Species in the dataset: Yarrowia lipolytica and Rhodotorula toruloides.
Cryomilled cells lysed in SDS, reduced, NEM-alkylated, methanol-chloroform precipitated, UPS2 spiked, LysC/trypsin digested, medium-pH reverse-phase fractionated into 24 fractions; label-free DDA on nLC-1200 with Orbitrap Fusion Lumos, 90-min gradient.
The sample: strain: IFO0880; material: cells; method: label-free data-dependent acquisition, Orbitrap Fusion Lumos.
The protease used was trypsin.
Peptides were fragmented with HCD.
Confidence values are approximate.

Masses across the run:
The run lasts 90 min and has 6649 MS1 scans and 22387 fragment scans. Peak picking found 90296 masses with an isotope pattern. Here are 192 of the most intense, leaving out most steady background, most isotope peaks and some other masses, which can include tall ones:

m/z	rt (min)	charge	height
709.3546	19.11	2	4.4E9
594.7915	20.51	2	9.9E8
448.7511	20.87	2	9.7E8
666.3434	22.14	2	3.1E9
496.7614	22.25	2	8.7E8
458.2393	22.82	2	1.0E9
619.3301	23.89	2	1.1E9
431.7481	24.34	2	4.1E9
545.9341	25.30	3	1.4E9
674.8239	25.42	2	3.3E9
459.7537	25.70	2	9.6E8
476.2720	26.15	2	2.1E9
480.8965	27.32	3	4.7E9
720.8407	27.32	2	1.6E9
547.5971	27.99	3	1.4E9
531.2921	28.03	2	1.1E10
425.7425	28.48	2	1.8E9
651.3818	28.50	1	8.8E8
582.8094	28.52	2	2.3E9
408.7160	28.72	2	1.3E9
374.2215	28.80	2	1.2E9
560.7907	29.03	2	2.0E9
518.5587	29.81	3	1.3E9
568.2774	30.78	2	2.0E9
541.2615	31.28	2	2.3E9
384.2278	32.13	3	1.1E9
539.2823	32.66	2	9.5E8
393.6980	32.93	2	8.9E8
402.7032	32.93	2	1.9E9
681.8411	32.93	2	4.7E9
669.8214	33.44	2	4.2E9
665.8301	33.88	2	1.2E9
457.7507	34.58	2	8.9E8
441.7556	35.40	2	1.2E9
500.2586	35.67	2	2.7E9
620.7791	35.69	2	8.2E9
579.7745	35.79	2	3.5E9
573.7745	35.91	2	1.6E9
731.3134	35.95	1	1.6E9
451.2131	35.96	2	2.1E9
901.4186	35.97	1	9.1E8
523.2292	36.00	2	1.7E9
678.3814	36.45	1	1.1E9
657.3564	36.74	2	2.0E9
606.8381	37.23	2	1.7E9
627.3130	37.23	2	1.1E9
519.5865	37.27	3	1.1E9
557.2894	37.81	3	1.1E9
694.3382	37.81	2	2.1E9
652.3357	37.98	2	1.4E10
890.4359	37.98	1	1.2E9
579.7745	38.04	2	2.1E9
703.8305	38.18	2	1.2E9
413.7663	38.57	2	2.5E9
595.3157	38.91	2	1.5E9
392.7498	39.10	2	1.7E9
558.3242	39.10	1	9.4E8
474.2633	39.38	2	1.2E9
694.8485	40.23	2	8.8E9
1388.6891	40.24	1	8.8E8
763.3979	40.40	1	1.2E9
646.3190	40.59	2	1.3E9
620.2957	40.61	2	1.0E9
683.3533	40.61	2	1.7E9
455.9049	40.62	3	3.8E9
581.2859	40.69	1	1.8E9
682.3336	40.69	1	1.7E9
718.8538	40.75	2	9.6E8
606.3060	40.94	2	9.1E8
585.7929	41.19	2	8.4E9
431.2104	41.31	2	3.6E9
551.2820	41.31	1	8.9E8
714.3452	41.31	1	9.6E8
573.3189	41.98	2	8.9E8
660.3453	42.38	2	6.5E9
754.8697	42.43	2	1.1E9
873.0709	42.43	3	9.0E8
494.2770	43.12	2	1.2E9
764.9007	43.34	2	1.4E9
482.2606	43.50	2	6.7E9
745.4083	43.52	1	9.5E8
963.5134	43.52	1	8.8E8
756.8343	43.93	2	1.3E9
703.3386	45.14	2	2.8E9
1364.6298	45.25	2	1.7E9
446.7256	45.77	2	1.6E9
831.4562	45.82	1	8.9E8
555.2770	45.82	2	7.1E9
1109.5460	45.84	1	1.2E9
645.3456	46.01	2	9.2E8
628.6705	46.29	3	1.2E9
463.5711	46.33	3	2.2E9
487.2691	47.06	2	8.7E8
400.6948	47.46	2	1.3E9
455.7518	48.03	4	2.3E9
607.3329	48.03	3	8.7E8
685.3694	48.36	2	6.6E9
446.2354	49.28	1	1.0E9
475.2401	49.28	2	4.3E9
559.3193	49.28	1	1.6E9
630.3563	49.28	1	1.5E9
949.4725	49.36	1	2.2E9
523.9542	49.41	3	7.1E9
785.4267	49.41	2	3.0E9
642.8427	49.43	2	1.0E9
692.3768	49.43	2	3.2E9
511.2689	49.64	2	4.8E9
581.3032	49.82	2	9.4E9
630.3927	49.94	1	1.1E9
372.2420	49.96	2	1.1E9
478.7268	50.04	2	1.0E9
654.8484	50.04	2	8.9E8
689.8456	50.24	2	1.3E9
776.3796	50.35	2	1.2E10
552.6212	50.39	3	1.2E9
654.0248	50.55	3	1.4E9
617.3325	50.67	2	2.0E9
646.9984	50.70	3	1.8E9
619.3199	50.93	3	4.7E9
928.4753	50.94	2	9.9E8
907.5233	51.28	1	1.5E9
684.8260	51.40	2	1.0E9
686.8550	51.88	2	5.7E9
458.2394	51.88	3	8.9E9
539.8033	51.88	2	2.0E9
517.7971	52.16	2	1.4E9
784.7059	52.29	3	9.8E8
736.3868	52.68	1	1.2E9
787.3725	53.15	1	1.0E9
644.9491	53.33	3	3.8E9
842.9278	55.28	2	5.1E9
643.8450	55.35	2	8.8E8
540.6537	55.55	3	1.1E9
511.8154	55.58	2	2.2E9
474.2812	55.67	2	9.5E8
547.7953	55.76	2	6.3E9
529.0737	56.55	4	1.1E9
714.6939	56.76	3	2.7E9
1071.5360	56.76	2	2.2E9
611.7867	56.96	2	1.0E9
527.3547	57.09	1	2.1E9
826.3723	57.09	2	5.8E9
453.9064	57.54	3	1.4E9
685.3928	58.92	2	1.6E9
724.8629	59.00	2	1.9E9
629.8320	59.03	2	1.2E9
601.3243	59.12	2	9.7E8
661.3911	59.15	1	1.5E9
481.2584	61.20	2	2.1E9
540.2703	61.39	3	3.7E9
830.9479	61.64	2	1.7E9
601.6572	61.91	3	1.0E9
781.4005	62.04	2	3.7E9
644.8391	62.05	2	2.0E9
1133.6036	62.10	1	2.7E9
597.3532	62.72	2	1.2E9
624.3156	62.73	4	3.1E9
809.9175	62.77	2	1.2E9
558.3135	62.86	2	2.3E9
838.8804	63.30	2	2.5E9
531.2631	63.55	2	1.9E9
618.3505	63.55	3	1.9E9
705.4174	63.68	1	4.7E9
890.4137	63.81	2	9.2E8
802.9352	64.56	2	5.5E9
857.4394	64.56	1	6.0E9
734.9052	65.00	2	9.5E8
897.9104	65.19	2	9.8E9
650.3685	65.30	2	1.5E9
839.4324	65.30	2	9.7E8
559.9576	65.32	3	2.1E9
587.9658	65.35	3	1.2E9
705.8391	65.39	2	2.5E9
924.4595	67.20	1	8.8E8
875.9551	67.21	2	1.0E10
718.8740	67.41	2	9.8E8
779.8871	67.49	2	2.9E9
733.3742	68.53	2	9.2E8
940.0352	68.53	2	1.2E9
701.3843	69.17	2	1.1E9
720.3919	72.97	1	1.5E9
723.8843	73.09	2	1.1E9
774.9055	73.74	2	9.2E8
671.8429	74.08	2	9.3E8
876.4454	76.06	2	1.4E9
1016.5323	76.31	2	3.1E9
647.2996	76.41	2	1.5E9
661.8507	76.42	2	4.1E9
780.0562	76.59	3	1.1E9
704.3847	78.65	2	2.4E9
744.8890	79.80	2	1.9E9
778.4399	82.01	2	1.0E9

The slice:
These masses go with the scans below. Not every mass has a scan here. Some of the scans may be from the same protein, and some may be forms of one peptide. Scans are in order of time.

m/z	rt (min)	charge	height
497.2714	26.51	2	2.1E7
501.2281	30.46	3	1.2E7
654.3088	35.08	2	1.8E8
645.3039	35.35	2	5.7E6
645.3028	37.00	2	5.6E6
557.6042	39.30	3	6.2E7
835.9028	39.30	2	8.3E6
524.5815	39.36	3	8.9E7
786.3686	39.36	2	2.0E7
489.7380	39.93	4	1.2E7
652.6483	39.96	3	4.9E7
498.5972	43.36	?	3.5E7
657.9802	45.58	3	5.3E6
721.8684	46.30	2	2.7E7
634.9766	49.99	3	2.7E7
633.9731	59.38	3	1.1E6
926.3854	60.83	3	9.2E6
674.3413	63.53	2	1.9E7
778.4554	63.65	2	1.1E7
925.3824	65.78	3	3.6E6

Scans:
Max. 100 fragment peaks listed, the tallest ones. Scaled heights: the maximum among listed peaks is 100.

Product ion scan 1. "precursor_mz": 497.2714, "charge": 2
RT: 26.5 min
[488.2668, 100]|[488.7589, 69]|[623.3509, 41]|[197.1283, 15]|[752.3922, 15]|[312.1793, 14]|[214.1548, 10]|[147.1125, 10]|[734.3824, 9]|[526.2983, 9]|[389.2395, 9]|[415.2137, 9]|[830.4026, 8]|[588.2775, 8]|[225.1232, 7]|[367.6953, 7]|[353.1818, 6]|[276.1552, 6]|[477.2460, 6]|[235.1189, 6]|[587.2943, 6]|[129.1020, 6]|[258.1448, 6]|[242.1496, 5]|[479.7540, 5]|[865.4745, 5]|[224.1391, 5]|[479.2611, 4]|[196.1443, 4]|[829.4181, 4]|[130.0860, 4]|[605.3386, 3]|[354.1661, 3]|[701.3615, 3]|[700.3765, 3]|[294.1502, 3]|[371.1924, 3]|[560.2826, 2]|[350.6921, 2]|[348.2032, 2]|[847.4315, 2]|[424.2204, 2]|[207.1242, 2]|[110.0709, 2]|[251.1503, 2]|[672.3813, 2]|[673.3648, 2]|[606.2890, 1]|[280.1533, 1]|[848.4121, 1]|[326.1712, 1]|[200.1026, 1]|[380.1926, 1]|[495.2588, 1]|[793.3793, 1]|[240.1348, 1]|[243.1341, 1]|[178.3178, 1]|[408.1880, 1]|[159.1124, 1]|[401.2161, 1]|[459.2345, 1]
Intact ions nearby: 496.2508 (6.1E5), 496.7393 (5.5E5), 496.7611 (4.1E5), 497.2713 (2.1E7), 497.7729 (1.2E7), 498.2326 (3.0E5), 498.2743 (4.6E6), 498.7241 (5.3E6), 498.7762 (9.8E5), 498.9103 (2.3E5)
Peptide call: QLEPHLEK
Confidence in the match: 99%
Alternatives: none
From: 6-phosphogluconate dehydrogenase, decarboxylating (AAT19DRAFT_15167, A0A2T0A6H7)
Identified fragments: y1 +K 147.1125 | y2 +E 276.1552 | y3 +L 389.2395 | y4 +H 526.2983 | y5 +P 623.3509 | y5^2+ 312.1793 | y6 +E 752.3922 | y7 +L 865.4745 | b2 +QL 242.1496 | b3 +E 371.1924 | b7 847.4315 | b7^2+ 424.2204 | y1-H2O 129.1020 | y1-NH3 130.0860 | y2-H2O 258.1448 | y5-H2O 605.3386 | y6-H2O 734.3824 | y6-H2O^2+ 367.6953 | b2-H2O 224.1391 | b2-NH3 225.1232 | b3-H2O 353.1818 | b3-NH3 354.1661 | b5-H2O 587.2943 | b5-NH3 588.2775 | b5-H2O^2+ 294.1502 | b6-H2O 700.3765 | b6-NH3 701.3615 | b6-H2O^2+ 350.6921 | b7-H2O 829.4181 | b7-NH3 830.4026 | b7-H2O^2+ 415.2137 | a2 214.1548 | prec-H2O^2+ 488.2668 | prec-NH3^2+ 488.7589 | internal-PH-CO 207.1242 | internal-PH 235.1189 | internal-LE 243.1341 | internal-HL 251.1503 | internal-PHL 348.2032 | internal-HLE 380.1926 | internal-LEPH 477.2460 | imm. H 110.0709

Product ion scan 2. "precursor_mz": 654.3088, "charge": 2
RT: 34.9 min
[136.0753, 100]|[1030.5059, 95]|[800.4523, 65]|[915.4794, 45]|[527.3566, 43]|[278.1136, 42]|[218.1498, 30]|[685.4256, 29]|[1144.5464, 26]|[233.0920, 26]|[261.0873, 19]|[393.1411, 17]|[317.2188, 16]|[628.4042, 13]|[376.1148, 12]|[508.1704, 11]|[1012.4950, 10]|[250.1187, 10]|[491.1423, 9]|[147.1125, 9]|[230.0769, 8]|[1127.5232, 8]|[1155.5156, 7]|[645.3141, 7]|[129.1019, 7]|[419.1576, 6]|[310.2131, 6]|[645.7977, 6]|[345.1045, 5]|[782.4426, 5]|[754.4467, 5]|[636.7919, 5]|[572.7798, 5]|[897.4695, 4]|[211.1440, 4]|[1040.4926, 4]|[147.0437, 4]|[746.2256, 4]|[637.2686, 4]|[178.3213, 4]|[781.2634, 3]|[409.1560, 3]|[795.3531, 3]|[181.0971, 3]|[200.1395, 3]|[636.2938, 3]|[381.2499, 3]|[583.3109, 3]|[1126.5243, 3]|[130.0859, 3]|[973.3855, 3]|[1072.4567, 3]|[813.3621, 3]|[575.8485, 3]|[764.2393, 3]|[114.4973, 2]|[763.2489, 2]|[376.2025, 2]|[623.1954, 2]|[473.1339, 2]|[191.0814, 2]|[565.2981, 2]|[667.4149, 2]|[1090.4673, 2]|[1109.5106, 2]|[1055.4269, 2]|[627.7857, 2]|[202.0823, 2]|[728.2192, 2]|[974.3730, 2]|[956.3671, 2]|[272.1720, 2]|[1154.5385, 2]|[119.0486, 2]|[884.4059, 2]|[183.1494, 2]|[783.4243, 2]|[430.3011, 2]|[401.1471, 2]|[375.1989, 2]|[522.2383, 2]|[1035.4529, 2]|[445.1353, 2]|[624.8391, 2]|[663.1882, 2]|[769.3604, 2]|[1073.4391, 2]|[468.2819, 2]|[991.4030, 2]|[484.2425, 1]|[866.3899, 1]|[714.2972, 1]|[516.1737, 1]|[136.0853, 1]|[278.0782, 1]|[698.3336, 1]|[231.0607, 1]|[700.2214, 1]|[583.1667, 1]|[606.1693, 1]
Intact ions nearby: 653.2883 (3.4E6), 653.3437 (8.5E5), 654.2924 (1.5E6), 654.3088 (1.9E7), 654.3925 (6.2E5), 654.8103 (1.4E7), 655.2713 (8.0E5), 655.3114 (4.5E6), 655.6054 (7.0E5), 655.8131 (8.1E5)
Peptide call: YNDDDGTPLVAK
Confidence in the match: 99%
Alternatives: none
From: 6-phosphogluconate dehydrogenase, decarboxylating (AAT19DRAFT_15167, A0A2T0A6H7)
Identified fragments: y1 +K 147.1125 | y2 +A 218.1498 | y3 +V 317.2188 | y4 +L 430.3011 | y5 +P 527.3566 | y6 +T 628.4042 | y7 +G 685.4256 | y8 +D 800.4523 | y9 +D 915.4794 | y10 +D 1030.5059 | y11 +N 1144.5464 | y11^2+ 572.7798 | b2 +YN 278.1136 | b3 +D 393.1411 | b4 +D 508.1704 | b5 +D 623.1954 | b7 +GT 781.2634 | b9 +PL 991.4030 | b10 +V 1090.4673 | y1-H2O 129.1019 | y1-NH3 130.0859 | y2-H2O 200.1395 | y7-H2O 667.4149 | y8-H2O 782.4426 | y8-NH3 783.4243 | y9-H2O 897.4695 | y10-H2O 1012.4950 | y11-NH3 1127.5232 | b2-NH3 261.0873 | b3-NH3 376.1148 | b4-NH3 491.1423 | b5-NH3 606.1693 | b6-NH3 663.1882 | b7-H2O 763.2489 | b7-NH3 764.2393 | b9-H2O 973.3855 | b9-NH3 974.3730 | b10-H2O 1072.4567 | b10-NH3 1073.4391 | a2 250.1187 | prec-NH3^2+ 645.7977 | internal-PL-CO 183.1494 | internal-ND-CO 202.0823 | internal-PL 211.1440 | internal-ND 230.0769 | internal-DD 231.0607 | internal-PLV 310.2131 | internal-NDD 345.1045 | internal-PLVA 381.2499 | imm. Y 136.0753

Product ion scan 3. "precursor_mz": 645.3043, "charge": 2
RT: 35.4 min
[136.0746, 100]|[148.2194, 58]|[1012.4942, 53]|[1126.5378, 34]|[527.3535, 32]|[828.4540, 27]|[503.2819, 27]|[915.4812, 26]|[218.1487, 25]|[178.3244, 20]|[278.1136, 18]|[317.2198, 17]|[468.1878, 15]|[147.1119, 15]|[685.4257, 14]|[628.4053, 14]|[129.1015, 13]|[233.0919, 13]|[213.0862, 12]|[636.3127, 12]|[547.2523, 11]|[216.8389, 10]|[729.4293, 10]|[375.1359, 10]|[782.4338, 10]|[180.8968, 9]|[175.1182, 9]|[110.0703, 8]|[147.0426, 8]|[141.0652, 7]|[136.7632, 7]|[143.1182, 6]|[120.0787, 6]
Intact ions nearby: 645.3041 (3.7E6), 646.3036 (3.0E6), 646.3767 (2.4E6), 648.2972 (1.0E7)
Relative to scan 2, this peptide measures about 18.01 Da lighter. Recurring here: scan 2's b2, y1, y2, y3, y5, y6, y7 and y9. Shifted by that mass: scan 2's b3 to 375.1359, y10 to 1012.4942, y11 to 1126.5378.
Peptide call: YND(-18.01)DDGTPLVAK
Confidence in the match: 80%
Alternatives: YNDDD(-18.01)GTPLVAK - 10%
From: 6-phosphogluconate dehydrogenase, decarboxylating (AAT19DRAFT_15167, A0A2T0A6H7)
Identified fragments for the first candidate: y1 +K 147.1119 | y2 +A 218.1487 | y3 +V 317.2198 | y5 +PL 527.3535 | y6 +T 628.4053 | y7 +G 685.4257 | y9 +DD 915.4812 | y10 +D(-18.01) 1012.4942 | y11 +N 1126.5378 | b2 +YN 278.1136 | b3 +D(-18.01) 375.1359 | y1-H2O 129.1015 | y8-H2O 782.4338 | imm. Y 136.0746

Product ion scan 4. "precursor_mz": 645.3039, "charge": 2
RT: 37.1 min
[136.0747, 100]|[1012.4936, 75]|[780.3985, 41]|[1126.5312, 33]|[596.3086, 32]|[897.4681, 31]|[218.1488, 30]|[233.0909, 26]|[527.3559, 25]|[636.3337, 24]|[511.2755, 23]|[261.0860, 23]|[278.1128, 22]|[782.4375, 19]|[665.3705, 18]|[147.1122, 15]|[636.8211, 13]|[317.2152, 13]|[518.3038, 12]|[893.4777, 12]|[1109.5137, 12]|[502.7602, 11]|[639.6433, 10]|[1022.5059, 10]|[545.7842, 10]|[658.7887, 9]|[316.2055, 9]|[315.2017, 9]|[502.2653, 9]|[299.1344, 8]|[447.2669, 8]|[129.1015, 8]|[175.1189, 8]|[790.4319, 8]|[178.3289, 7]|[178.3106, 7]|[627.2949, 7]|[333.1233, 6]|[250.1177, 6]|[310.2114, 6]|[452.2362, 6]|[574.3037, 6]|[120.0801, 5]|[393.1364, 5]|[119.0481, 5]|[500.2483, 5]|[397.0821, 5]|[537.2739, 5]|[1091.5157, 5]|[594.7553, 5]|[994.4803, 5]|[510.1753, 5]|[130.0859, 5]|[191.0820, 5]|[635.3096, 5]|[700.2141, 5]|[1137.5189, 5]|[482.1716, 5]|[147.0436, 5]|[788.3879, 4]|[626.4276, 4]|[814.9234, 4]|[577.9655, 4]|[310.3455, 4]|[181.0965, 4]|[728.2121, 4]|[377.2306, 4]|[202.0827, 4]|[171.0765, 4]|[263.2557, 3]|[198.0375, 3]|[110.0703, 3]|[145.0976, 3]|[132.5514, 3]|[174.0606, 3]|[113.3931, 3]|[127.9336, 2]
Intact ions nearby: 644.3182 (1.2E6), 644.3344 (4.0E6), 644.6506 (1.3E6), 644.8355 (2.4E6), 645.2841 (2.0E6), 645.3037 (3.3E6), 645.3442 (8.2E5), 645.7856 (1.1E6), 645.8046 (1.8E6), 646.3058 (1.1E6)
Compared with scan 2, the neutral mass is about 18.01 Da lighter. The peaks in common include scan 2's b2, b3, y1, y2, y3 and y5. Moved by the same mass: scan 2's y8 to 782.4375, y9 to 897.4681, y10 to 1012.4936, y11 to 1126.5312.
Peptide call: YNDDDGT(-18.01)PLVAK
Confidence in the match: 50%
Alternatives: YNDDD(-18.01)GTPLVAK - 35%
From: 6-phosphogluconate dehydrogenase, decarboxylating (AAT19DRAFT_15167, A0A2T0A6H7)
Identified fragments for the first candidate: y1 +K 147.1122 | y2 +A 218.1488 | y3 +V 317.2152 | y5 +PL 527.3559 | y8 +DGT(-18.01) 782.4375 | y9 +D 897.4681 | y10 +D 1012.4936 | y11 +N 1126.5312 | b2 +YN 278.1128 | b3 +D 393.1364 | y1-H2O 129.1015 | y1-NH3 130.0859 | y10-H2O 994.4803 | y11-NH3 1109.5137 | b2-NH3 261.0860 | a2 250.1177 | internal-T(-18.01)P 181.0965 | internal-PLV 310.2114 | imm. Y 136.0747

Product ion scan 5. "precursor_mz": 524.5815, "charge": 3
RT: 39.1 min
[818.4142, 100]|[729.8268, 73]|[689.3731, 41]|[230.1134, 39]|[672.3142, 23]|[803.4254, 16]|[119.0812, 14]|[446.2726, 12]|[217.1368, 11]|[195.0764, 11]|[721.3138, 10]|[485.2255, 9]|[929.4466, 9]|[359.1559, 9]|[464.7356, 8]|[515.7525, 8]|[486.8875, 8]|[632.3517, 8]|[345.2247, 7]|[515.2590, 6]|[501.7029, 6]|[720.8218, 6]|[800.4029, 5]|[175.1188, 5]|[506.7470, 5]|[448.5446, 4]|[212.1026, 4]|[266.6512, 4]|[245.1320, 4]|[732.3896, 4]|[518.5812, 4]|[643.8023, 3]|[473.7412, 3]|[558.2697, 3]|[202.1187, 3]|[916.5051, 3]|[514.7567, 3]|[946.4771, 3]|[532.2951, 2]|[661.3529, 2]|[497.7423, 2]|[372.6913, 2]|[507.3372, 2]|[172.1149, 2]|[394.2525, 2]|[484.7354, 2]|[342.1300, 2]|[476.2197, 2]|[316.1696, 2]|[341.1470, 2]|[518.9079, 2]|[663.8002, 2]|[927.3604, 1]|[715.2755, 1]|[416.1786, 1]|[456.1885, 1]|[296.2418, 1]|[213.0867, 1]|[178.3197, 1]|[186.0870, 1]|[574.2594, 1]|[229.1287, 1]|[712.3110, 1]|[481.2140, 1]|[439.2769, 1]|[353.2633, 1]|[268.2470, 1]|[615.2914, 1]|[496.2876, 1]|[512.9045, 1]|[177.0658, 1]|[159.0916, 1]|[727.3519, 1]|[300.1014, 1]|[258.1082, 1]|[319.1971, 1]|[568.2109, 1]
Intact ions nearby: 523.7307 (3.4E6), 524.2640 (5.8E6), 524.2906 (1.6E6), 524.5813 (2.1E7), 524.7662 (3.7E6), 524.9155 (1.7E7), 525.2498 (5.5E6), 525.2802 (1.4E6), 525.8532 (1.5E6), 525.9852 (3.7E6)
Peptide call: IDGGNSHFPDSNRR
Confidence in the match: 99%
Alternatives: none
From: 6-phosphogluconate dehydrogenase, decarboxylating (AAT19DRAFT_15167, A0A2T0A6H7)
Identified fragments: y1 +R 175.1188 | y4 +SNR 532.2951 | y4^2+ 266.6512 | y6^2+ +PD 372.6913 | y8^2+ +HF 514.7567 | y9^2+ +S 558.2697 | y10^2+ +N 615.2914 | y11^2+ +G 643.8023 | y12^2+ +G 672.3142 | y12^3+ 448.5446 | y13^2+ +D 729.8268 | y13^3+ 486.8875 | b7^2+ 341.1470 | y6-NH3 727.3519 | y12-NH3^2+ 663.8002 | y13-H2O^2+ 720.8218 | y13-NH3^2+ 721.3138 | prec-H2O^3+ 518.5812 | prec-NH3^3+ 518.9079

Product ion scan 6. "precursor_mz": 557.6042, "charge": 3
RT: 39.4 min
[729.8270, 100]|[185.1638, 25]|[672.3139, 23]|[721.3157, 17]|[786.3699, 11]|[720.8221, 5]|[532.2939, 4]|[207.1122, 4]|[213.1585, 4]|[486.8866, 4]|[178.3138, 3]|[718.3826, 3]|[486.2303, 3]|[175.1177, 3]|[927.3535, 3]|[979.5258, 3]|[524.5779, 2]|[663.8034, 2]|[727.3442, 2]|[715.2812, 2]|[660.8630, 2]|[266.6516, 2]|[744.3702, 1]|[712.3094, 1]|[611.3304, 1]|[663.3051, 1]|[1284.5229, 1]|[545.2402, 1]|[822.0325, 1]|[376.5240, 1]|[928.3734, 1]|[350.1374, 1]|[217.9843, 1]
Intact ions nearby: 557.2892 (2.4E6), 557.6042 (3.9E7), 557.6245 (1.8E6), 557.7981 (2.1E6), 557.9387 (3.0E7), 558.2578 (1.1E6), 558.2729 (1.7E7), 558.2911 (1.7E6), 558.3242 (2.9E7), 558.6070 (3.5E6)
Compared with scan 5, this peptide measures about 99.07 Da heavier. Shared peaks include scan 5's y1, y4, y4^2+, y12^2+, y13^2+ and y13^3+.
Peptide call: VIDGGNSHFPDSNRR
Confidence in the match: 90%
Alternatives: none
From: 6-phosphogluconate dehydrogenase, decarboxylating (AAT19DRAFT_15167, A0A2T0A6H7)
Identified fragments: y1 +R 175.1177 | y4 +SNR 532.2939 | y4^2+ 266.6516 | y6 +PD 744.3702 | y12^2+ 672.3139 | y13^2+ +D 729.8270 | y13^3+ 486.8866 | y14^2+ +I 786.3699 | y14^3+ 524.5779 | b2 +VI 213.1585 | y6-NH3 727.3442 | y12-H2O^2+ 663.3051 | y12-NH3^2+ 663.8034 | y13-H2O^2+ 720.8221 | y13-NH3^2+ 721.3157 | a2 185.1638

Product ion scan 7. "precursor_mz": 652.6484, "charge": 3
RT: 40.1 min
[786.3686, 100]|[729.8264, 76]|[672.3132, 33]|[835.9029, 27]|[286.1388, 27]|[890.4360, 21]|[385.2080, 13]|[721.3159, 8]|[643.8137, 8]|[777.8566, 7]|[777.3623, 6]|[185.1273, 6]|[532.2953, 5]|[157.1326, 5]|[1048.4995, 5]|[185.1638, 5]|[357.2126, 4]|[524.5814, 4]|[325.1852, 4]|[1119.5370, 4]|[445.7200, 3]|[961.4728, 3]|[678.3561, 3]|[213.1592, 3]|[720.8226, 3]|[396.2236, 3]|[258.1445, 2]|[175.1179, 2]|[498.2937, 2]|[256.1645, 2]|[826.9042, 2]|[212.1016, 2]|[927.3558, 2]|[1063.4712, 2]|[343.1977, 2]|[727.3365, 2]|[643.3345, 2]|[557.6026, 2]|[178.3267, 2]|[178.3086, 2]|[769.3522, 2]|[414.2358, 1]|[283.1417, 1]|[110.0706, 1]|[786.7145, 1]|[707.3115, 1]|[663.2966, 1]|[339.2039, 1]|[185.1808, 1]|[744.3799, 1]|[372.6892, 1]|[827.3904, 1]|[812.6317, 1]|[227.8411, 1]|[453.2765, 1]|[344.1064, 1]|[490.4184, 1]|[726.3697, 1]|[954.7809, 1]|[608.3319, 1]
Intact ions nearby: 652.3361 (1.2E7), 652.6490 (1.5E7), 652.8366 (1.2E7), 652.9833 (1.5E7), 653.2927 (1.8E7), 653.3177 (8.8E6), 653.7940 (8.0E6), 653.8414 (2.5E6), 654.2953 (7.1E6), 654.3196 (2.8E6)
Relative to scan 6, the neutral mass is about 285.13 Da heavier. Recurring here: that scan's y1, y4, y6, y12^2+, y13^2+ and y14^2+. Shifted by that mass: that scan's b2 to 498.2937 (b5 here).
Peptide call: GDIVIDGGNSHFPDSNRR
Confidence in the match: 90%
Alternatives: none
From: 6-phosphogluconate dehydrogenase, decarboxylating (AAT19DRAFT_15167, A0A2T0A6H7)
Identified fragments: y1 +R 175.1179 | y4 +SNR 532.2953 | y6 +PD 744.3799 | y6^2+ 372.6892 | y12^2+ 672.3132 | y13^2+ +D 729.8264 | y14^2+ +I 786.3686 | y15^2+ +V 835.9029 | y15^3+ 557.6026 | b3 +GDI 286.1388 | b4 +V 385.2080 | b5 +I 498.2937 | y6-H2O 726.3697 | y13-H2O^2+ 720.8226 | y13-NH3^2+ 721.3159 | y14-H2O^2+ 777.3623 | y14-NH3^2+ 777.8566 | y15-H2O^2+ 826.9042 | y15-NH3^2+ 827.3904 | a3 258.1445 | a4 357.2126 | internal-IV-CO 185.1638 | internal-IV 213.1592 | imm. H 110.0706

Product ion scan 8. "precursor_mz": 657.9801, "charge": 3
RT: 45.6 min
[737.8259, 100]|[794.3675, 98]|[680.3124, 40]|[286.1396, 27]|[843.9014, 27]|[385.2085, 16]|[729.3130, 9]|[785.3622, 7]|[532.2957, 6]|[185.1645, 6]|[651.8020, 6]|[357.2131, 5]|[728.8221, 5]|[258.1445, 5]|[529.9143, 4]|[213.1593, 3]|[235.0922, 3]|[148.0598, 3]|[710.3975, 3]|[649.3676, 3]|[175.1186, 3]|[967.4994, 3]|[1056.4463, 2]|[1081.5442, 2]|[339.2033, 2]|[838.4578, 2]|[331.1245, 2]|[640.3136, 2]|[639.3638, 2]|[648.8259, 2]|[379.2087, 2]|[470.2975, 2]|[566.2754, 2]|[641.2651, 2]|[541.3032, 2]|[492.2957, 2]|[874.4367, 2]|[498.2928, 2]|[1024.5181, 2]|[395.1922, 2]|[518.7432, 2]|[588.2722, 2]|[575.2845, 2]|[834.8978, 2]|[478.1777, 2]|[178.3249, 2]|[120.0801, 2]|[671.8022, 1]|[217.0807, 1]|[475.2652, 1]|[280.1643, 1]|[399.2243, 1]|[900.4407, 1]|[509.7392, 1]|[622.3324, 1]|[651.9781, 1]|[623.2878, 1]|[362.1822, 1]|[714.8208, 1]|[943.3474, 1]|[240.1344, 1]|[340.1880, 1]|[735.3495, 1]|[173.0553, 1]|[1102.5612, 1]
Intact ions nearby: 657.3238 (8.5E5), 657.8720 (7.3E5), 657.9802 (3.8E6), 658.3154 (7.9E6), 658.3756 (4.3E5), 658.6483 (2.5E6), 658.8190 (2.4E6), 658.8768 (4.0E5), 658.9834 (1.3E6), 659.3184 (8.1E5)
Against scan 7, this peptide measures about 16.00 Da heavier. Recurring here: that scan's b3, b4, b5, y1 and y4. Shifted by that mass, divided by the ion's charge: that scan's y12^2+ to 680.3124, y13^2+ to 737.8259, y14^2+ to 794.3675, y15^2+ to 843.9014.
Peptide call: GDIVIDGGNSH(+15.99)FPDSNRR
Confidence in the match: 60%
Alternatives: GDIVIDGGNSHFP(+15.99)DSNRR - 5%
From: 6-phosphogluconate dehydrogenase, decarboxylating (AAT19DRAFT_15167, A0A2T0A6H7), if the peptide is right
Identified fragments for the first candidate: y1 +R 175.1186 | y4 +SNR 532.2957 | y10^2+ 623.2878 | y11^2+ +G 651.8020 | y12^2+ +G 680.3124 | y13^2+ +D 737.8259 | y14^2+ +I 794.3675 | y15^2+ +V 843.9014 | y16^2+ +I 900.4407 | b2 +GD 173.0553 | b3 +I 286.1396 | b4 +V 385.2085 | b5 +I 498.2928 | y12-NH3^2+ 671.8022 | y13-H2O^2+ 728.8221 | y13-NH3^2+ 729.3130 | y14-H2O^2+ 785.3622 | y15-H2O^2+ 834.8978 | a3 258.1445 | a4 357.2131 | a5 470.2975 | prec-H2O^3+ 651.9781 | internal-IV-CO 185.1645 | internal-IV 213.1593 | imm. F 120.0801

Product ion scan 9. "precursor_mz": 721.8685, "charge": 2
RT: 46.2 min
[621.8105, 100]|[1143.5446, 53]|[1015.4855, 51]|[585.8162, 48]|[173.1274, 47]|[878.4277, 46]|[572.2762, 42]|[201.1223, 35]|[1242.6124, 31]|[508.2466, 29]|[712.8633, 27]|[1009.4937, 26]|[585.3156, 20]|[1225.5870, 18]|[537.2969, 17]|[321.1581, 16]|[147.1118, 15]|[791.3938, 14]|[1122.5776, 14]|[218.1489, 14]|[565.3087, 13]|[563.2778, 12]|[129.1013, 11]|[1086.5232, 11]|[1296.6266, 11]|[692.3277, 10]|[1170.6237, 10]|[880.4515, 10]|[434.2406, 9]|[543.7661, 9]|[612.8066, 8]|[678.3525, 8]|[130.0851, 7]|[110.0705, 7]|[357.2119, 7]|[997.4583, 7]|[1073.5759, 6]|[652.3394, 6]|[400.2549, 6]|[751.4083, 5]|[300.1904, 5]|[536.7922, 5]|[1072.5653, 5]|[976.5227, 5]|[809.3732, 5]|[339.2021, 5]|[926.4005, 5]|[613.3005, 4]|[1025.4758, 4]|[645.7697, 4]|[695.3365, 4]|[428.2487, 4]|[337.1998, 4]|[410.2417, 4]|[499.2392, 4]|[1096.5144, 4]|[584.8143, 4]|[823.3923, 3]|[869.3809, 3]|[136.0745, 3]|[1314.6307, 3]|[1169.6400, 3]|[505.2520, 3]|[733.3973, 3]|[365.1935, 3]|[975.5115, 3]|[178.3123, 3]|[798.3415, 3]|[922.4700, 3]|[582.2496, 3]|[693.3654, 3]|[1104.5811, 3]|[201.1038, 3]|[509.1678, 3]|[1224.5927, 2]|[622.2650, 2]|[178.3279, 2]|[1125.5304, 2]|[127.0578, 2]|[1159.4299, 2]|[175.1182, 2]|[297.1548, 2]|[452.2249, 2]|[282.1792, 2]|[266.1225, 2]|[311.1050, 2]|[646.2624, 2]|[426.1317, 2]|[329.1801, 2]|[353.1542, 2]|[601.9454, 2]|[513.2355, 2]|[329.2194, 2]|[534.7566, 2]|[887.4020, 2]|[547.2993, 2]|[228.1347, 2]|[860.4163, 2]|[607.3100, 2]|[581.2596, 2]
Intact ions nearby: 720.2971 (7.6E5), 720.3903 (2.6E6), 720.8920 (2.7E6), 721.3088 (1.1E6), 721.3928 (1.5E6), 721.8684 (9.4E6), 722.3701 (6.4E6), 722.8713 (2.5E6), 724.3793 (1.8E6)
Peptide call: SIVGAHSVEELCAK
Confidence in the match: 99%
Alternatives: none
From: 6-phosphogluconate dehydrogenase, decarboxylating (AAT19DRAFT_15167, A0A2T0A6H7)
Identified fragments: y1 +K 147.1118 | y2 +A 218.1489 | y3 +C 321.1581 | y4 +L 434.2406 | y6 +EE 692.3277 | y7 +V 791.3938 | y8 +S 878.4277 | y9 +H 1015.4855 | y9^2+ 508.2466 | y10 +A 1086.5232 | y10^2+ 543.7661 | y11 +G 1143.5446 | y11^2+ 572.2762 | y12 +V 1242.6124 | y12^2+ 621.8105 | y13^2+ +I 678.3525 | b2 +SI 201.1223 | b3 +V 300.1904 | b4 +G 357.2119 | b5 +A 428.2487 | b6 +H 565.3087 | b7 +S 652.3394 | b8 +V 751.4083 | b9 +E 880.4515 | b10 +E 1009.4937 | b10^2+ 505.2520 | b11 +L 1122.5776 | b12 +C 1225.5870 | b12^2+ 613.3005 | b13 +A 1296.6266 | y1-H2O 129.1013 | y1-NH3 130.0851 | y8-H2O 860.4163 | y9-H2O^2+ 499.2392 | y10-H2O^2+ 534.7566 | y11-H2O 1125.5304 | y12-H2O 1224.5927 | y12-H2O^2+ 612.8066 | b3-H2O 282.1792 | b4-H2O 339.2021 | b5-H2O 410.2417 | b6-H2O 547.2993 | b8-H2O 733.3973 | a2 173.1274 | a4 329.2194 | a5 400.2549 | prec-H2O^2+ 712.8633 | internal-VGA 228.1347 | internal-GAH 266.1225 | internal-GAHS 353.1542 | internal-VGAH 365.1935 | imm. H 110.0705

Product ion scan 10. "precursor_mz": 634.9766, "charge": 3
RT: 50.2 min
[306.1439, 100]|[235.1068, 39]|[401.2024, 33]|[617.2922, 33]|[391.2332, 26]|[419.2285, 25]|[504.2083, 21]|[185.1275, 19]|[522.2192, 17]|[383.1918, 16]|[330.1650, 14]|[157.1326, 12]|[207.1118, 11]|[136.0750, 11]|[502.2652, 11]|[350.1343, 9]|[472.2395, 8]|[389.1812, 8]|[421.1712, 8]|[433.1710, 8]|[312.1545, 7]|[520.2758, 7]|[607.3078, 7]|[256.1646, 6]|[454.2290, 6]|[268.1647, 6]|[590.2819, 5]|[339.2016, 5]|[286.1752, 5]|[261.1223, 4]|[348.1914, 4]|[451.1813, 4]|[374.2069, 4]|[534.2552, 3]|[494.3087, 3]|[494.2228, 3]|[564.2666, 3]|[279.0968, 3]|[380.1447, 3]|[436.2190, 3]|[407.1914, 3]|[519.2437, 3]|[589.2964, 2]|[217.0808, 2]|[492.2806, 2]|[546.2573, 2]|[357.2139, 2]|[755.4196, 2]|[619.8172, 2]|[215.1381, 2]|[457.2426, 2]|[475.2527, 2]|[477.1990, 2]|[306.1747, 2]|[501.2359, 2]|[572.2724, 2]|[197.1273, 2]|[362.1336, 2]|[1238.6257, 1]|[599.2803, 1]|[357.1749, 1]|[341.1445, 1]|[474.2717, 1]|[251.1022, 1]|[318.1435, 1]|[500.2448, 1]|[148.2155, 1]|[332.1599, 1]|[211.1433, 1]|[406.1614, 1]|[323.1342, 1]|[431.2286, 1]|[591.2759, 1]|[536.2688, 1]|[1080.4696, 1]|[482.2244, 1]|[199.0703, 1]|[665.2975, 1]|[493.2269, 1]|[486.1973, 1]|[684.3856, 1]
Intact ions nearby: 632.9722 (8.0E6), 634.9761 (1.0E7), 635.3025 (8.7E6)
Peptide call: YGPSLM(+15.99)PGGSNAAW(+3.99)PHIK
Confidence in the match: 30%
Alternatives: none
From: 6-phosphogluconate dehydrogenase, decarboxylating (AAT19DRAFT_15167, A0A2T0A6H7), if the peptide is right
Identified fragments: y4 494.3087 | y5 +W(+3.99) 684.3856 | y6 +A 755.4196 | y12 1238.6257 | y12^2+ 619.8172 | b3 +YGP 318.1435 | b6 +SLM(+15.99) 665.2975 | b5-H2O 500.2448 | imm. Y 136.0750

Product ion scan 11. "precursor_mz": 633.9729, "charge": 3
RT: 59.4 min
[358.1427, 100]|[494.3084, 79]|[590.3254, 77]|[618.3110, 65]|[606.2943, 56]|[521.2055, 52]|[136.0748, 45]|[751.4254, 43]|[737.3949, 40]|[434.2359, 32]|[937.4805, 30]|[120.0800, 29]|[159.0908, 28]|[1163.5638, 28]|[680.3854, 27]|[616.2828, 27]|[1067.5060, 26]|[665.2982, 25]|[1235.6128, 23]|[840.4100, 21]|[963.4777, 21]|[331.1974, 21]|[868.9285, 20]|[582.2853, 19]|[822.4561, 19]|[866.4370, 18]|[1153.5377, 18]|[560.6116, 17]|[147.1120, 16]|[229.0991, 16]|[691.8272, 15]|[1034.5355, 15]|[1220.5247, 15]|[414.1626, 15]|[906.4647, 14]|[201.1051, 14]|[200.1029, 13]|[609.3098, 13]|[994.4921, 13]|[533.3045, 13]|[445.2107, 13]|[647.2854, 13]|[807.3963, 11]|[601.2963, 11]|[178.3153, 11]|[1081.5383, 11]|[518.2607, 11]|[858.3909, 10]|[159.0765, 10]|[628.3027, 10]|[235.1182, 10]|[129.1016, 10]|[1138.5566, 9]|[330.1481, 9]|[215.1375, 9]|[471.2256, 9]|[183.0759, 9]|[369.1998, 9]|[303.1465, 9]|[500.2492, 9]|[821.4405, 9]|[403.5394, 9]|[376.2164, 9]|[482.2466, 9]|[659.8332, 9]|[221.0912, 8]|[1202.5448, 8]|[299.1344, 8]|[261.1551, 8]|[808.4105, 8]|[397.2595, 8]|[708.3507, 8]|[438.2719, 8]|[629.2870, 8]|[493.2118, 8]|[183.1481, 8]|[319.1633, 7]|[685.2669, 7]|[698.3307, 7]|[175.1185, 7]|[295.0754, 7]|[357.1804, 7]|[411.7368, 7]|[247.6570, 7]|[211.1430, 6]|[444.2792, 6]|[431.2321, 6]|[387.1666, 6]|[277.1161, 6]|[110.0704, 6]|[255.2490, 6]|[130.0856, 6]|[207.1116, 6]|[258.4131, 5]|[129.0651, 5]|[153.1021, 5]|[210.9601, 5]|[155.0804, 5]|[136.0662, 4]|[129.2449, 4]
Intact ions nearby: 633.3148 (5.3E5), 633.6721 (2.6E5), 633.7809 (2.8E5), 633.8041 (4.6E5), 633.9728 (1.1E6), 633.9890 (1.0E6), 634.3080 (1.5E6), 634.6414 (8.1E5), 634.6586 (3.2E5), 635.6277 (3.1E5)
Peptide call: YGPSLM(+15.99)PGGSN(+0.98)AAWPHIK
Confidence in the match: 99%
Alternatives: none
From: 6-phosphogluconate dehydrogenase, decarboxylating (AAT19DRAFT_15167, A0A2T0A6H7)
Identified fragments: y1 +K 147.1120 | y3 +HI 397.2595 | y4 +P 494.3084 | y4^2+ 247.6570 | y5 +W 680.3854 | y6 +A 751.4254 | y6^2+ 376.2164 | y7 +A 822.4561 | y7^2+ 411.7368 | y8 +N(+0.98) 937.4805 | y10 +GS 1081.5383 | y11 +G 1138.5566 | y12 +P 1235.6128 | y12^2+ 618.3110 | y13^2+ +M(+15.99) 691.8272 | y16^2+ +PSL 840.4100 | y16^3+ 560.6116 | y17^2+ +G 868.9285 | b2 +YG 221.0912 | b5 +PSL 518.2607 | b6 +M(+15.99) 665.2982 | b13 1220.5247 | y1-H2O 129.1016 | y1-NH3 130.0856 | y12-H2O^2+ 609.3098 | y13-CH4SO^2+ 659.8332 | y16-CH4SO^2+ 808.4105 | b4-H2O 387.1666 | b5-H2O 500.2492 | b6-CH4SO 601.2963 | b6-H2O 647.2854 | b9-H2O 858.3909 | prec-NH3^3+ 628.3027 | internal-PGGS 299.1344 | internal-PGGSN(+0.98) 414.1626 | internal-PSLM(+15.99) 445.2107 | imm. H 110.0704 | imm. Y 136.0748 | imm. W 159.0908

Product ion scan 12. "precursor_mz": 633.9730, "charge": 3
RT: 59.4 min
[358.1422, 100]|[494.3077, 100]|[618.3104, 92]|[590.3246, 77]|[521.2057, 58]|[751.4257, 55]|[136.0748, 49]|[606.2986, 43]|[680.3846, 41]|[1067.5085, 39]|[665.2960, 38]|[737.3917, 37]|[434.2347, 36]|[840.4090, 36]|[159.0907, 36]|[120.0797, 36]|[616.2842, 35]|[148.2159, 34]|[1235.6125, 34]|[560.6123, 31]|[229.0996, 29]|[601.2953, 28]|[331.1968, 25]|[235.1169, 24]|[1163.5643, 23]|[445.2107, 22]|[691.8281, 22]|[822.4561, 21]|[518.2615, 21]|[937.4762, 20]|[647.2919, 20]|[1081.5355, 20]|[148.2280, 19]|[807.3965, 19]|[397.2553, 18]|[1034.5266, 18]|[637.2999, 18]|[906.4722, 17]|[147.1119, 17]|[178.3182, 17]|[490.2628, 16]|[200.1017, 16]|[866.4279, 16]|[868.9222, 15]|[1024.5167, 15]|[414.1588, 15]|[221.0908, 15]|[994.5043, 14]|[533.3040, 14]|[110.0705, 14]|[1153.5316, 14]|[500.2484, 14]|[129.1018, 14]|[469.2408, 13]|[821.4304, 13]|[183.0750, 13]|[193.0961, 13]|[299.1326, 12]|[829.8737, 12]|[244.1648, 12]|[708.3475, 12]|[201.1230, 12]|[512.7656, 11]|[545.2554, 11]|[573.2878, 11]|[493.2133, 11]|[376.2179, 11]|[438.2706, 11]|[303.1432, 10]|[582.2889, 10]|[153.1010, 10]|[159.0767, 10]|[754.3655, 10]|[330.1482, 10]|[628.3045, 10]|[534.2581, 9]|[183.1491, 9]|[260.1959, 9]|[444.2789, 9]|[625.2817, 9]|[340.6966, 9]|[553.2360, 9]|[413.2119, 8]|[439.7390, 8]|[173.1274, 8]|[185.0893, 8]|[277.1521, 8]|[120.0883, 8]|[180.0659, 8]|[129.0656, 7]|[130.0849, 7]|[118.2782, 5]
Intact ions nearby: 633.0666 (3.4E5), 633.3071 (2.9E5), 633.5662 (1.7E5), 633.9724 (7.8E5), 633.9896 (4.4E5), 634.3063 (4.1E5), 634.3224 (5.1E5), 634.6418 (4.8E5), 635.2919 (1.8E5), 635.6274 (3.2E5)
The same precursor as scan 11 and at about the same time. Recurring here: scan 11's y8, y10, y12, y12^2+, y13^2+, y16^2+, y16^3+ and y17^2+.
Peptide call: YGPSLM(+15.99)PGGSN(+0.98)AAWPHIK
Confidence in the match: 99%
Alternatives: none
From: 6-phosphogluconate dehydrogenase, decarboxylating (AAT19DRAFT_15167, A0A2T0A6H7)
Identified fragments: y1 +K 147.1119 | y2 +I 260.1959 | y3 +H 397.2553 | y4 +P 494.3077 | y5 +W 680.3846 | y5^2+ 340.6966 | y6 +A 751.4257 | y6^2+ 376.2179 | y7 +A 822.4561 | y8 +N(+0.98) 937.4762 | y8^2+ 469.2408 | y9 +S 1024.5167 | y9^2+ 512.7656 | y10 +G 1081.5355 | y12 +PG 1235.6125 | y12^2+ 618.3104 | y13^2+ +M(+15.99) 691.8281 | y16^2+ +PSL 840.4090 | y16^3+ 560.6123 | y17^2+ +G 868.9222 | b2 +YG 221.0908 | b5 +PSL 518.2615 | b6 +M(+15.99) 665.2960 | y1-H2O 129.1018 | y1-NH3 130.0849 | b5-H2O 500.2484 | b6-CH4SO 601.2953 | b6-H2O 647.2919 | a2 193.0961 | a5 490.2628 | a6 637.2999 | prec-NH3^3+ 628.3045 | internal-PGGS 299.1326 | internal-PGGSN(+0.98) 414.1588 | internal-PSLM(+15.99) 445.2107 | imm. H 110.0705 | imm. Y 136.0748 | imm. W 159.0907

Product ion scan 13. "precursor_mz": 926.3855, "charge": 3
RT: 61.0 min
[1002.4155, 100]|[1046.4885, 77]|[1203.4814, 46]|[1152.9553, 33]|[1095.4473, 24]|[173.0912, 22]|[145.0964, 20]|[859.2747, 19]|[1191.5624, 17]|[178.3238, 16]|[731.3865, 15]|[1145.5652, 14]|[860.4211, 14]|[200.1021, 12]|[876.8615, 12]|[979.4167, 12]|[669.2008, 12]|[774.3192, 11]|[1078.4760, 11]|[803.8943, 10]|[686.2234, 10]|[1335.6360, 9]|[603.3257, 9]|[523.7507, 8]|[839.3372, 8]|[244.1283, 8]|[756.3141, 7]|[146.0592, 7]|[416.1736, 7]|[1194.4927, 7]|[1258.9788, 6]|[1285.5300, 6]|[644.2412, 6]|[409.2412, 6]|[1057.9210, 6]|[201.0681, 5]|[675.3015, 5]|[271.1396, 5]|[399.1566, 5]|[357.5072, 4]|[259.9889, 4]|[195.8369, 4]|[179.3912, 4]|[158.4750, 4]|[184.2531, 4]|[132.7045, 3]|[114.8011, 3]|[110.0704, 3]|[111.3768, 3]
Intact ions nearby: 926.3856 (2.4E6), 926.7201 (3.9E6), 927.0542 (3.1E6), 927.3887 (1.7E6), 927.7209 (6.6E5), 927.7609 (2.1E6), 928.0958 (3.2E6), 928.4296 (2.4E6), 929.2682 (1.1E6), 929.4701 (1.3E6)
Peptide call: TAAQTDGEPC(+125.05)C(+125.05)DW(+3.99)VGEEGAGHYVK
Confidence in the match: 90%
Alternatives: none
From: 6-phosphogluconate dehydrogenase, decarboxylating (AAT19DRAFT_15167, A0A2T0A6H7)
Identified fragments: y3 +YVK 409.2412 | y5 +GH 603.3257 | y7 +GA 731.3865 | y8 +E 860.4211 | y10 +GE 1046.4885 | y10^2+ 523.7507 | y11 +V 1145.5652 | y12 +W(+3.99) 1335.6360 | y16^2+ 1002.4155 | y18^2+ +GE 1095.4473 | y19^2+ +D 1152.9553 | y20^2+ +T 1203.4814 | b2 +TA 173.0912 | b3 +A 244.1283 | b8 774.3192 | y17-H2O^2+ 1057.9210 | y20-H2O^2+ 1194.4927 | y21-NH3^2+ 1258.9788 | b8-H2O 756.3141 | a2 145.0964 | internal-AQ 200.1021 | internal-AAQ 271.1396 | internal-AQTD 416.1736 | internal-PC(+125.05)C(+125.05)D 669.2008 | internal-PC(+125.05)C(+125.05)DW(+3.99) 859.2747 | imm. H 110.0704

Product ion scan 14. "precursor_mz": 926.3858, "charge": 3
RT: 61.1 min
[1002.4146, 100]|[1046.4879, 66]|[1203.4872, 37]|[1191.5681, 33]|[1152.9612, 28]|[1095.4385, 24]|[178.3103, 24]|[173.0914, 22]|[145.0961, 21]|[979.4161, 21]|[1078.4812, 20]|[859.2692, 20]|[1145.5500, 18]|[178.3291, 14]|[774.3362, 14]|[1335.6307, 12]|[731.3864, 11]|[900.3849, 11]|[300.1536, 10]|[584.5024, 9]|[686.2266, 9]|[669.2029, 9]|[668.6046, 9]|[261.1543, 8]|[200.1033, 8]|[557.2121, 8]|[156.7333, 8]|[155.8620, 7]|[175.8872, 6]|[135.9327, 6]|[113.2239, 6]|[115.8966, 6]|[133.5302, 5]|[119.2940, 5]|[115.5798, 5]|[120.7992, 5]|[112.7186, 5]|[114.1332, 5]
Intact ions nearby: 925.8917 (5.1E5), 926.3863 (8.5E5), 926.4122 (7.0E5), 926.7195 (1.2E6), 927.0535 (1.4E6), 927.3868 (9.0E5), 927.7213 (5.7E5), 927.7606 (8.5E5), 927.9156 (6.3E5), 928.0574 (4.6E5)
Peptide call: TAAQTDGEPC(+125.05)C(+125.05)DW(+3.99)VGEEGAGHYVK
Confidence in the match: 40%
Alternatives: none
From: 6-phosphogluconate dehydrogenase, decarboxylating (AAT19DRAFT_15167, A0A2T0A6H7), if the peptide is right
Identified fragments: y7 731.3864 | y10 +GEE 1046.4879 | y11 +V 1145.5500 | y12 +W(+3.99) 1335.6307 | y16^2+ 1002.4146 | y18^2+ +GE 1095.4385 | y19^2+ +D 1152.9612 | y20^2+ +T 1203.4872 | b2 +TA 173.0914 | b8 774.3362 | a2 145.0961 | internal-AQ 200.1033 | internal-PC(+125.05)C(+125.05)D 669.2029 | internal-PC(+125.05)C(+125.05)DW(+3.99) 859.2692

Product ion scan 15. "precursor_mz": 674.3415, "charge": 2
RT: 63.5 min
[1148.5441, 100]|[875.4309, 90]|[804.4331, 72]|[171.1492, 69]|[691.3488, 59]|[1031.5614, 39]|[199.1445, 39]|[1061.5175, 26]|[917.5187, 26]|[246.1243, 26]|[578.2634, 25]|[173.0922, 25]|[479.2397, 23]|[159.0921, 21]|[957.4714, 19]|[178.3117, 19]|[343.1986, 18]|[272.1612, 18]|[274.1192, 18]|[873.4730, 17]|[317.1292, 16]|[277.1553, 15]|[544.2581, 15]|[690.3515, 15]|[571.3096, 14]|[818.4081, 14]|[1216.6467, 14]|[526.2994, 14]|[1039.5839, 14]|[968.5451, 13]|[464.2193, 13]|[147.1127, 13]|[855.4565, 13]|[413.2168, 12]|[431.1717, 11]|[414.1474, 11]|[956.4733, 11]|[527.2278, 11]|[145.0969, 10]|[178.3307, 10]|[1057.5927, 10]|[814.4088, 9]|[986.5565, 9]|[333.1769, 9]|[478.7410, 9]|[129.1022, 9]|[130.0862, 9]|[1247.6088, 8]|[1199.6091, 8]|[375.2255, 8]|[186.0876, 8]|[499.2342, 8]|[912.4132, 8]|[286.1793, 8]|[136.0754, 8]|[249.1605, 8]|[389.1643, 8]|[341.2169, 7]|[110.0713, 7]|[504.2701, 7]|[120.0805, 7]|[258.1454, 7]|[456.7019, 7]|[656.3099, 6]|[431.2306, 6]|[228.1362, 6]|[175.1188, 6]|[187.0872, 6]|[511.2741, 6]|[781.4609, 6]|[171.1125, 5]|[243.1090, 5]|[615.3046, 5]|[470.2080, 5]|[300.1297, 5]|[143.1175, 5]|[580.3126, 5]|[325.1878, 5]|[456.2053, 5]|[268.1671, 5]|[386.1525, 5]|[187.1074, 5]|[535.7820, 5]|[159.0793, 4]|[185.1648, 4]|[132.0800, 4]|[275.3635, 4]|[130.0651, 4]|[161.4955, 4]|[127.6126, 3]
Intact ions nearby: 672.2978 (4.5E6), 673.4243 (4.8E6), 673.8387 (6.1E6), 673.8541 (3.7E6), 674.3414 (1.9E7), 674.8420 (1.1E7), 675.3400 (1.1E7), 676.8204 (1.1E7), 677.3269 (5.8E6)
Peptide call: MGQNLILNMADK
Confidence in the match: 99%
Alternatives: none
From: 6-phosphogluconate dehydrogenase, decarboxylating (AAT19DRAFT_15167, A0A2T0A6H7)
Identified fragments: y1 +K 147.1127 | y3 +AD 333.1769 | y4 +M 464.2193 | y5 +N 578.2634 | y6 +L 691.3488 | y7 +I 804.4331 | y8 +L 917.5187 | y9 +N 1031.5614 | y10^2+ +Q 580.3126 | y11 +G 1216.6467 | b3 +MGQ 317.1292 | b4 +N 431.1717 | b5 +L 544.2581 | y1-H2O 129.1022 | y1-NH3 130.0862 | y10-H2O^2+ 571.3096 | y11-NH3 1199.6091 | b4-NH3 414.1474 | b5-NH3 527.2278 | internal-GQN 300.1297 | internal-GQNL 413.2168
Another precursor seems to contribute: VVSWGGAWEVEK [z=2] - b2 199.1445 | b3 286.1793 | y3 375.2255 | y4 504.2701 | y5 690.3515 | y7 818.4081 | y8 875.4309 | y9 1061.5175 | y10 1148.5441 | y11 1247.6088

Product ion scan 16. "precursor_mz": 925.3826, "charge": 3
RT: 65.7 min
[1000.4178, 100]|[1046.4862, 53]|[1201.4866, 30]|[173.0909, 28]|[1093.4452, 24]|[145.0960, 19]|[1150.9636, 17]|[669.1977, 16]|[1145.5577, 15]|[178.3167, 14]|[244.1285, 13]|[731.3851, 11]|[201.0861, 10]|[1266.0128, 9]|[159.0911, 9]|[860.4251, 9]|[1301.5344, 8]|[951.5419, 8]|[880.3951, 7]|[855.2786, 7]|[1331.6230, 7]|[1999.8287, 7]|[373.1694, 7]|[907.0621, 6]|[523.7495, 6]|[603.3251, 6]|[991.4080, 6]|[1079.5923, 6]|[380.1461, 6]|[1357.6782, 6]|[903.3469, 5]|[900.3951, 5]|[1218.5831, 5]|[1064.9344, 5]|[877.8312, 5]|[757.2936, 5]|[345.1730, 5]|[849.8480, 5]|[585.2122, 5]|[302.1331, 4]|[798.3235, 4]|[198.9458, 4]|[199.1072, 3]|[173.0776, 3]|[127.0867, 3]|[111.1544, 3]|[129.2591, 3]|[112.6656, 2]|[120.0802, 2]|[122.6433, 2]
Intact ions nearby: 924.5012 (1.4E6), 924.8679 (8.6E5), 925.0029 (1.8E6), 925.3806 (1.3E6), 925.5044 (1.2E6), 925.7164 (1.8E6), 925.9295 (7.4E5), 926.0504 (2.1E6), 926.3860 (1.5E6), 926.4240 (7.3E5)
Relative to scan 13, this peptide measures about 3.01 Da lighter. Shared peaks include that scan's b2, b3, y5, y7, y8, y10, y10^2+ and y11.
Peptide call: TAAQ(+0.98)TDGEPC(+125.05)C(+125.05)DWVGEEGAGHYVK
Confidence in the match: 99%
Alternatives: none
From: 6-phosphogluconate dehydrogenase, decarboxylating (AAT19DRAFT_15167, A0A2T0A6H7)
Identified fragments: y5 603.3251 | y7 +GA 731.3851 | y8 +E 860.4251 | y10 +GE 1046.4862 | y10^2+ 523.7495 | y11 +V 1145.5577 | y12 +W 1331.6230 | y16 1999.8287 | y16^2+ 1000.4178 | y17^2+ +E 1064.9344 | y18^2+ +G 1093.4452 | y19^2+ +D 1150.9636 | y20^2+ +T 1201.4866 | y21^2+ +Q(+0.98) 1266.0128 | y22^2+ +A 1301.5344 | b2 +TA 173.0909 | b3 +A 244.1285 | b4 +Q(+0.98) 373.1694 | y16-H2O^2+ 991.4080 | b8-H2O 757.2936 | a2 145.0960 | internal-AQ(+0.98) 201.0861 | internal-AQ(+0.98)T 302.1331 | internal-PC(+125.05)C(+125.05)D 669.1977 | internal-PC(+125.05)C(+125.05)DW 855.2786 | imm. W 159.0911

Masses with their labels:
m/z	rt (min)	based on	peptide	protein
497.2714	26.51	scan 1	QLEPHLEK	6-phosphogluconate dehydrogenase, decarboxylating (A0A2T0A6H7)
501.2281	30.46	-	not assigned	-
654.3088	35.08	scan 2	YNDDDGTPLVAK	6-phosphogluconate dehydrogenase, decarboxylating (A0A2T0A6H7)
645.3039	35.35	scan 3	YND(-18.01)DDGTPLVAK (site uncertain)	6-phosphogluconate dehydrogenase, decarboxylating (A0A2T0A6H7)
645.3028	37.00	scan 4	YNDDDGT(-18.01)PLVAK (site uncertain)	6-phosphogluconate dehydrogenase, decarboxylating (A0A2T0A6H7)
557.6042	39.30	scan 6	VIDGGNSHFPDSNRR	6-phosphogluconate dehydrogenase, decarboxylating (A0A2T0A6H7)
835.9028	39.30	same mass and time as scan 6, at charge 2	VIDGGNSHFPDSNRR	6-phosphogluconate dehydrogenase, decarboxylating (A0A2T0A6H7)
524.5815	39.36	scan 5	IDGGNSHFPDSNRR	6-phosphogluconate dehydrogenase, decarboxylating (A0A2T0A6H7)
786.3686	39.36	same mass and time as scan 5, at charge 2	IDGGNSHFPDSNRR	6-phosphogluconate dehydrogenase, decarboxylating (A0A2T0A6H7)
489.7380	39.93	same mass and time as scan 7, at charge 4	GDIVIDGGNSHFPDSNRR	6-phosphogluconate dehydrogenase, decarboxylating (A0A2T0A6H7)
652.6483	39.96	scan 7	GDIVIDGGNSHFPDSNRR	6-phosphogluconate dehydrogenase, decarboxylating (A0A2T0A6H7)
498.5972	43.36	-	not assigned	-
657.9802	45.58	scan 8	GDIVIDGGNSH(+15.99)FPDSNRR (uncertain)	6-phosphogluconate dehydrogenase, decarboxylating (A0A2T0A6H7), if the peptide is right
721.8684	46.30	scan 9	SIVGAHSVEELCAK	6-phosphogluconate dehydrogenase, decarboxylating (A0A2T0A6H7)
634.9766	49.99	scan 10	YGPSLM(+15.99)PGGSNAAW(+3.99)PHIK (only a guess)	6-phosphogluconate dehydrogenase, decarboxylating (A0A2T0A6H7), if the peptide is right
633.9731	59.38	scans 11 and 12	YGPSLM(+15.99)PGGSN(+0.98)AAWPHIK	6-phosphogluconate dehydrogenase, decarboxylating (A0A2T0A6H7)
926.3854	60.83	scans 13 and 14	TAAQTDGEPC(+125.05)C(+125.05)DW(+3.99)VGEEGAGHYVK	6-phosphogluconate dehydrogenase, decarboxylating (A0A2T0A6H7)
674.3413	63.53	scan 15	MGQNLILNMADK	6-phosphogluconate dehydrogenase, decarboxylating (A0A2T0A6H7)
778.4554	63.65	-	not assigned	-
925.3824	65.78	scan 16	TAAQ(+0.98)TDGEPC(+125.05)C(+125.05)DWVGEEGAGHYVK	6-phosphogluconate dehydrogenase, decarboxylating (A0A2T0A6H7)

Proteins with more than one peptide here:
- Scans 1, 2, 3, 4, 5, 6, 7, 9, 11, 12, 13, 15 and 16: 9 peptides of 6-phosphogluconate dehydrogenase, decarboxylating (AAT19DRAFT_15167, A0A2T0A6H7). These scans cover residues 16-27, 53-66, 89-114, 139-156, 162-185 and 243-254 of its 491 residues. Scans 8, 10 and 14 may belong here too.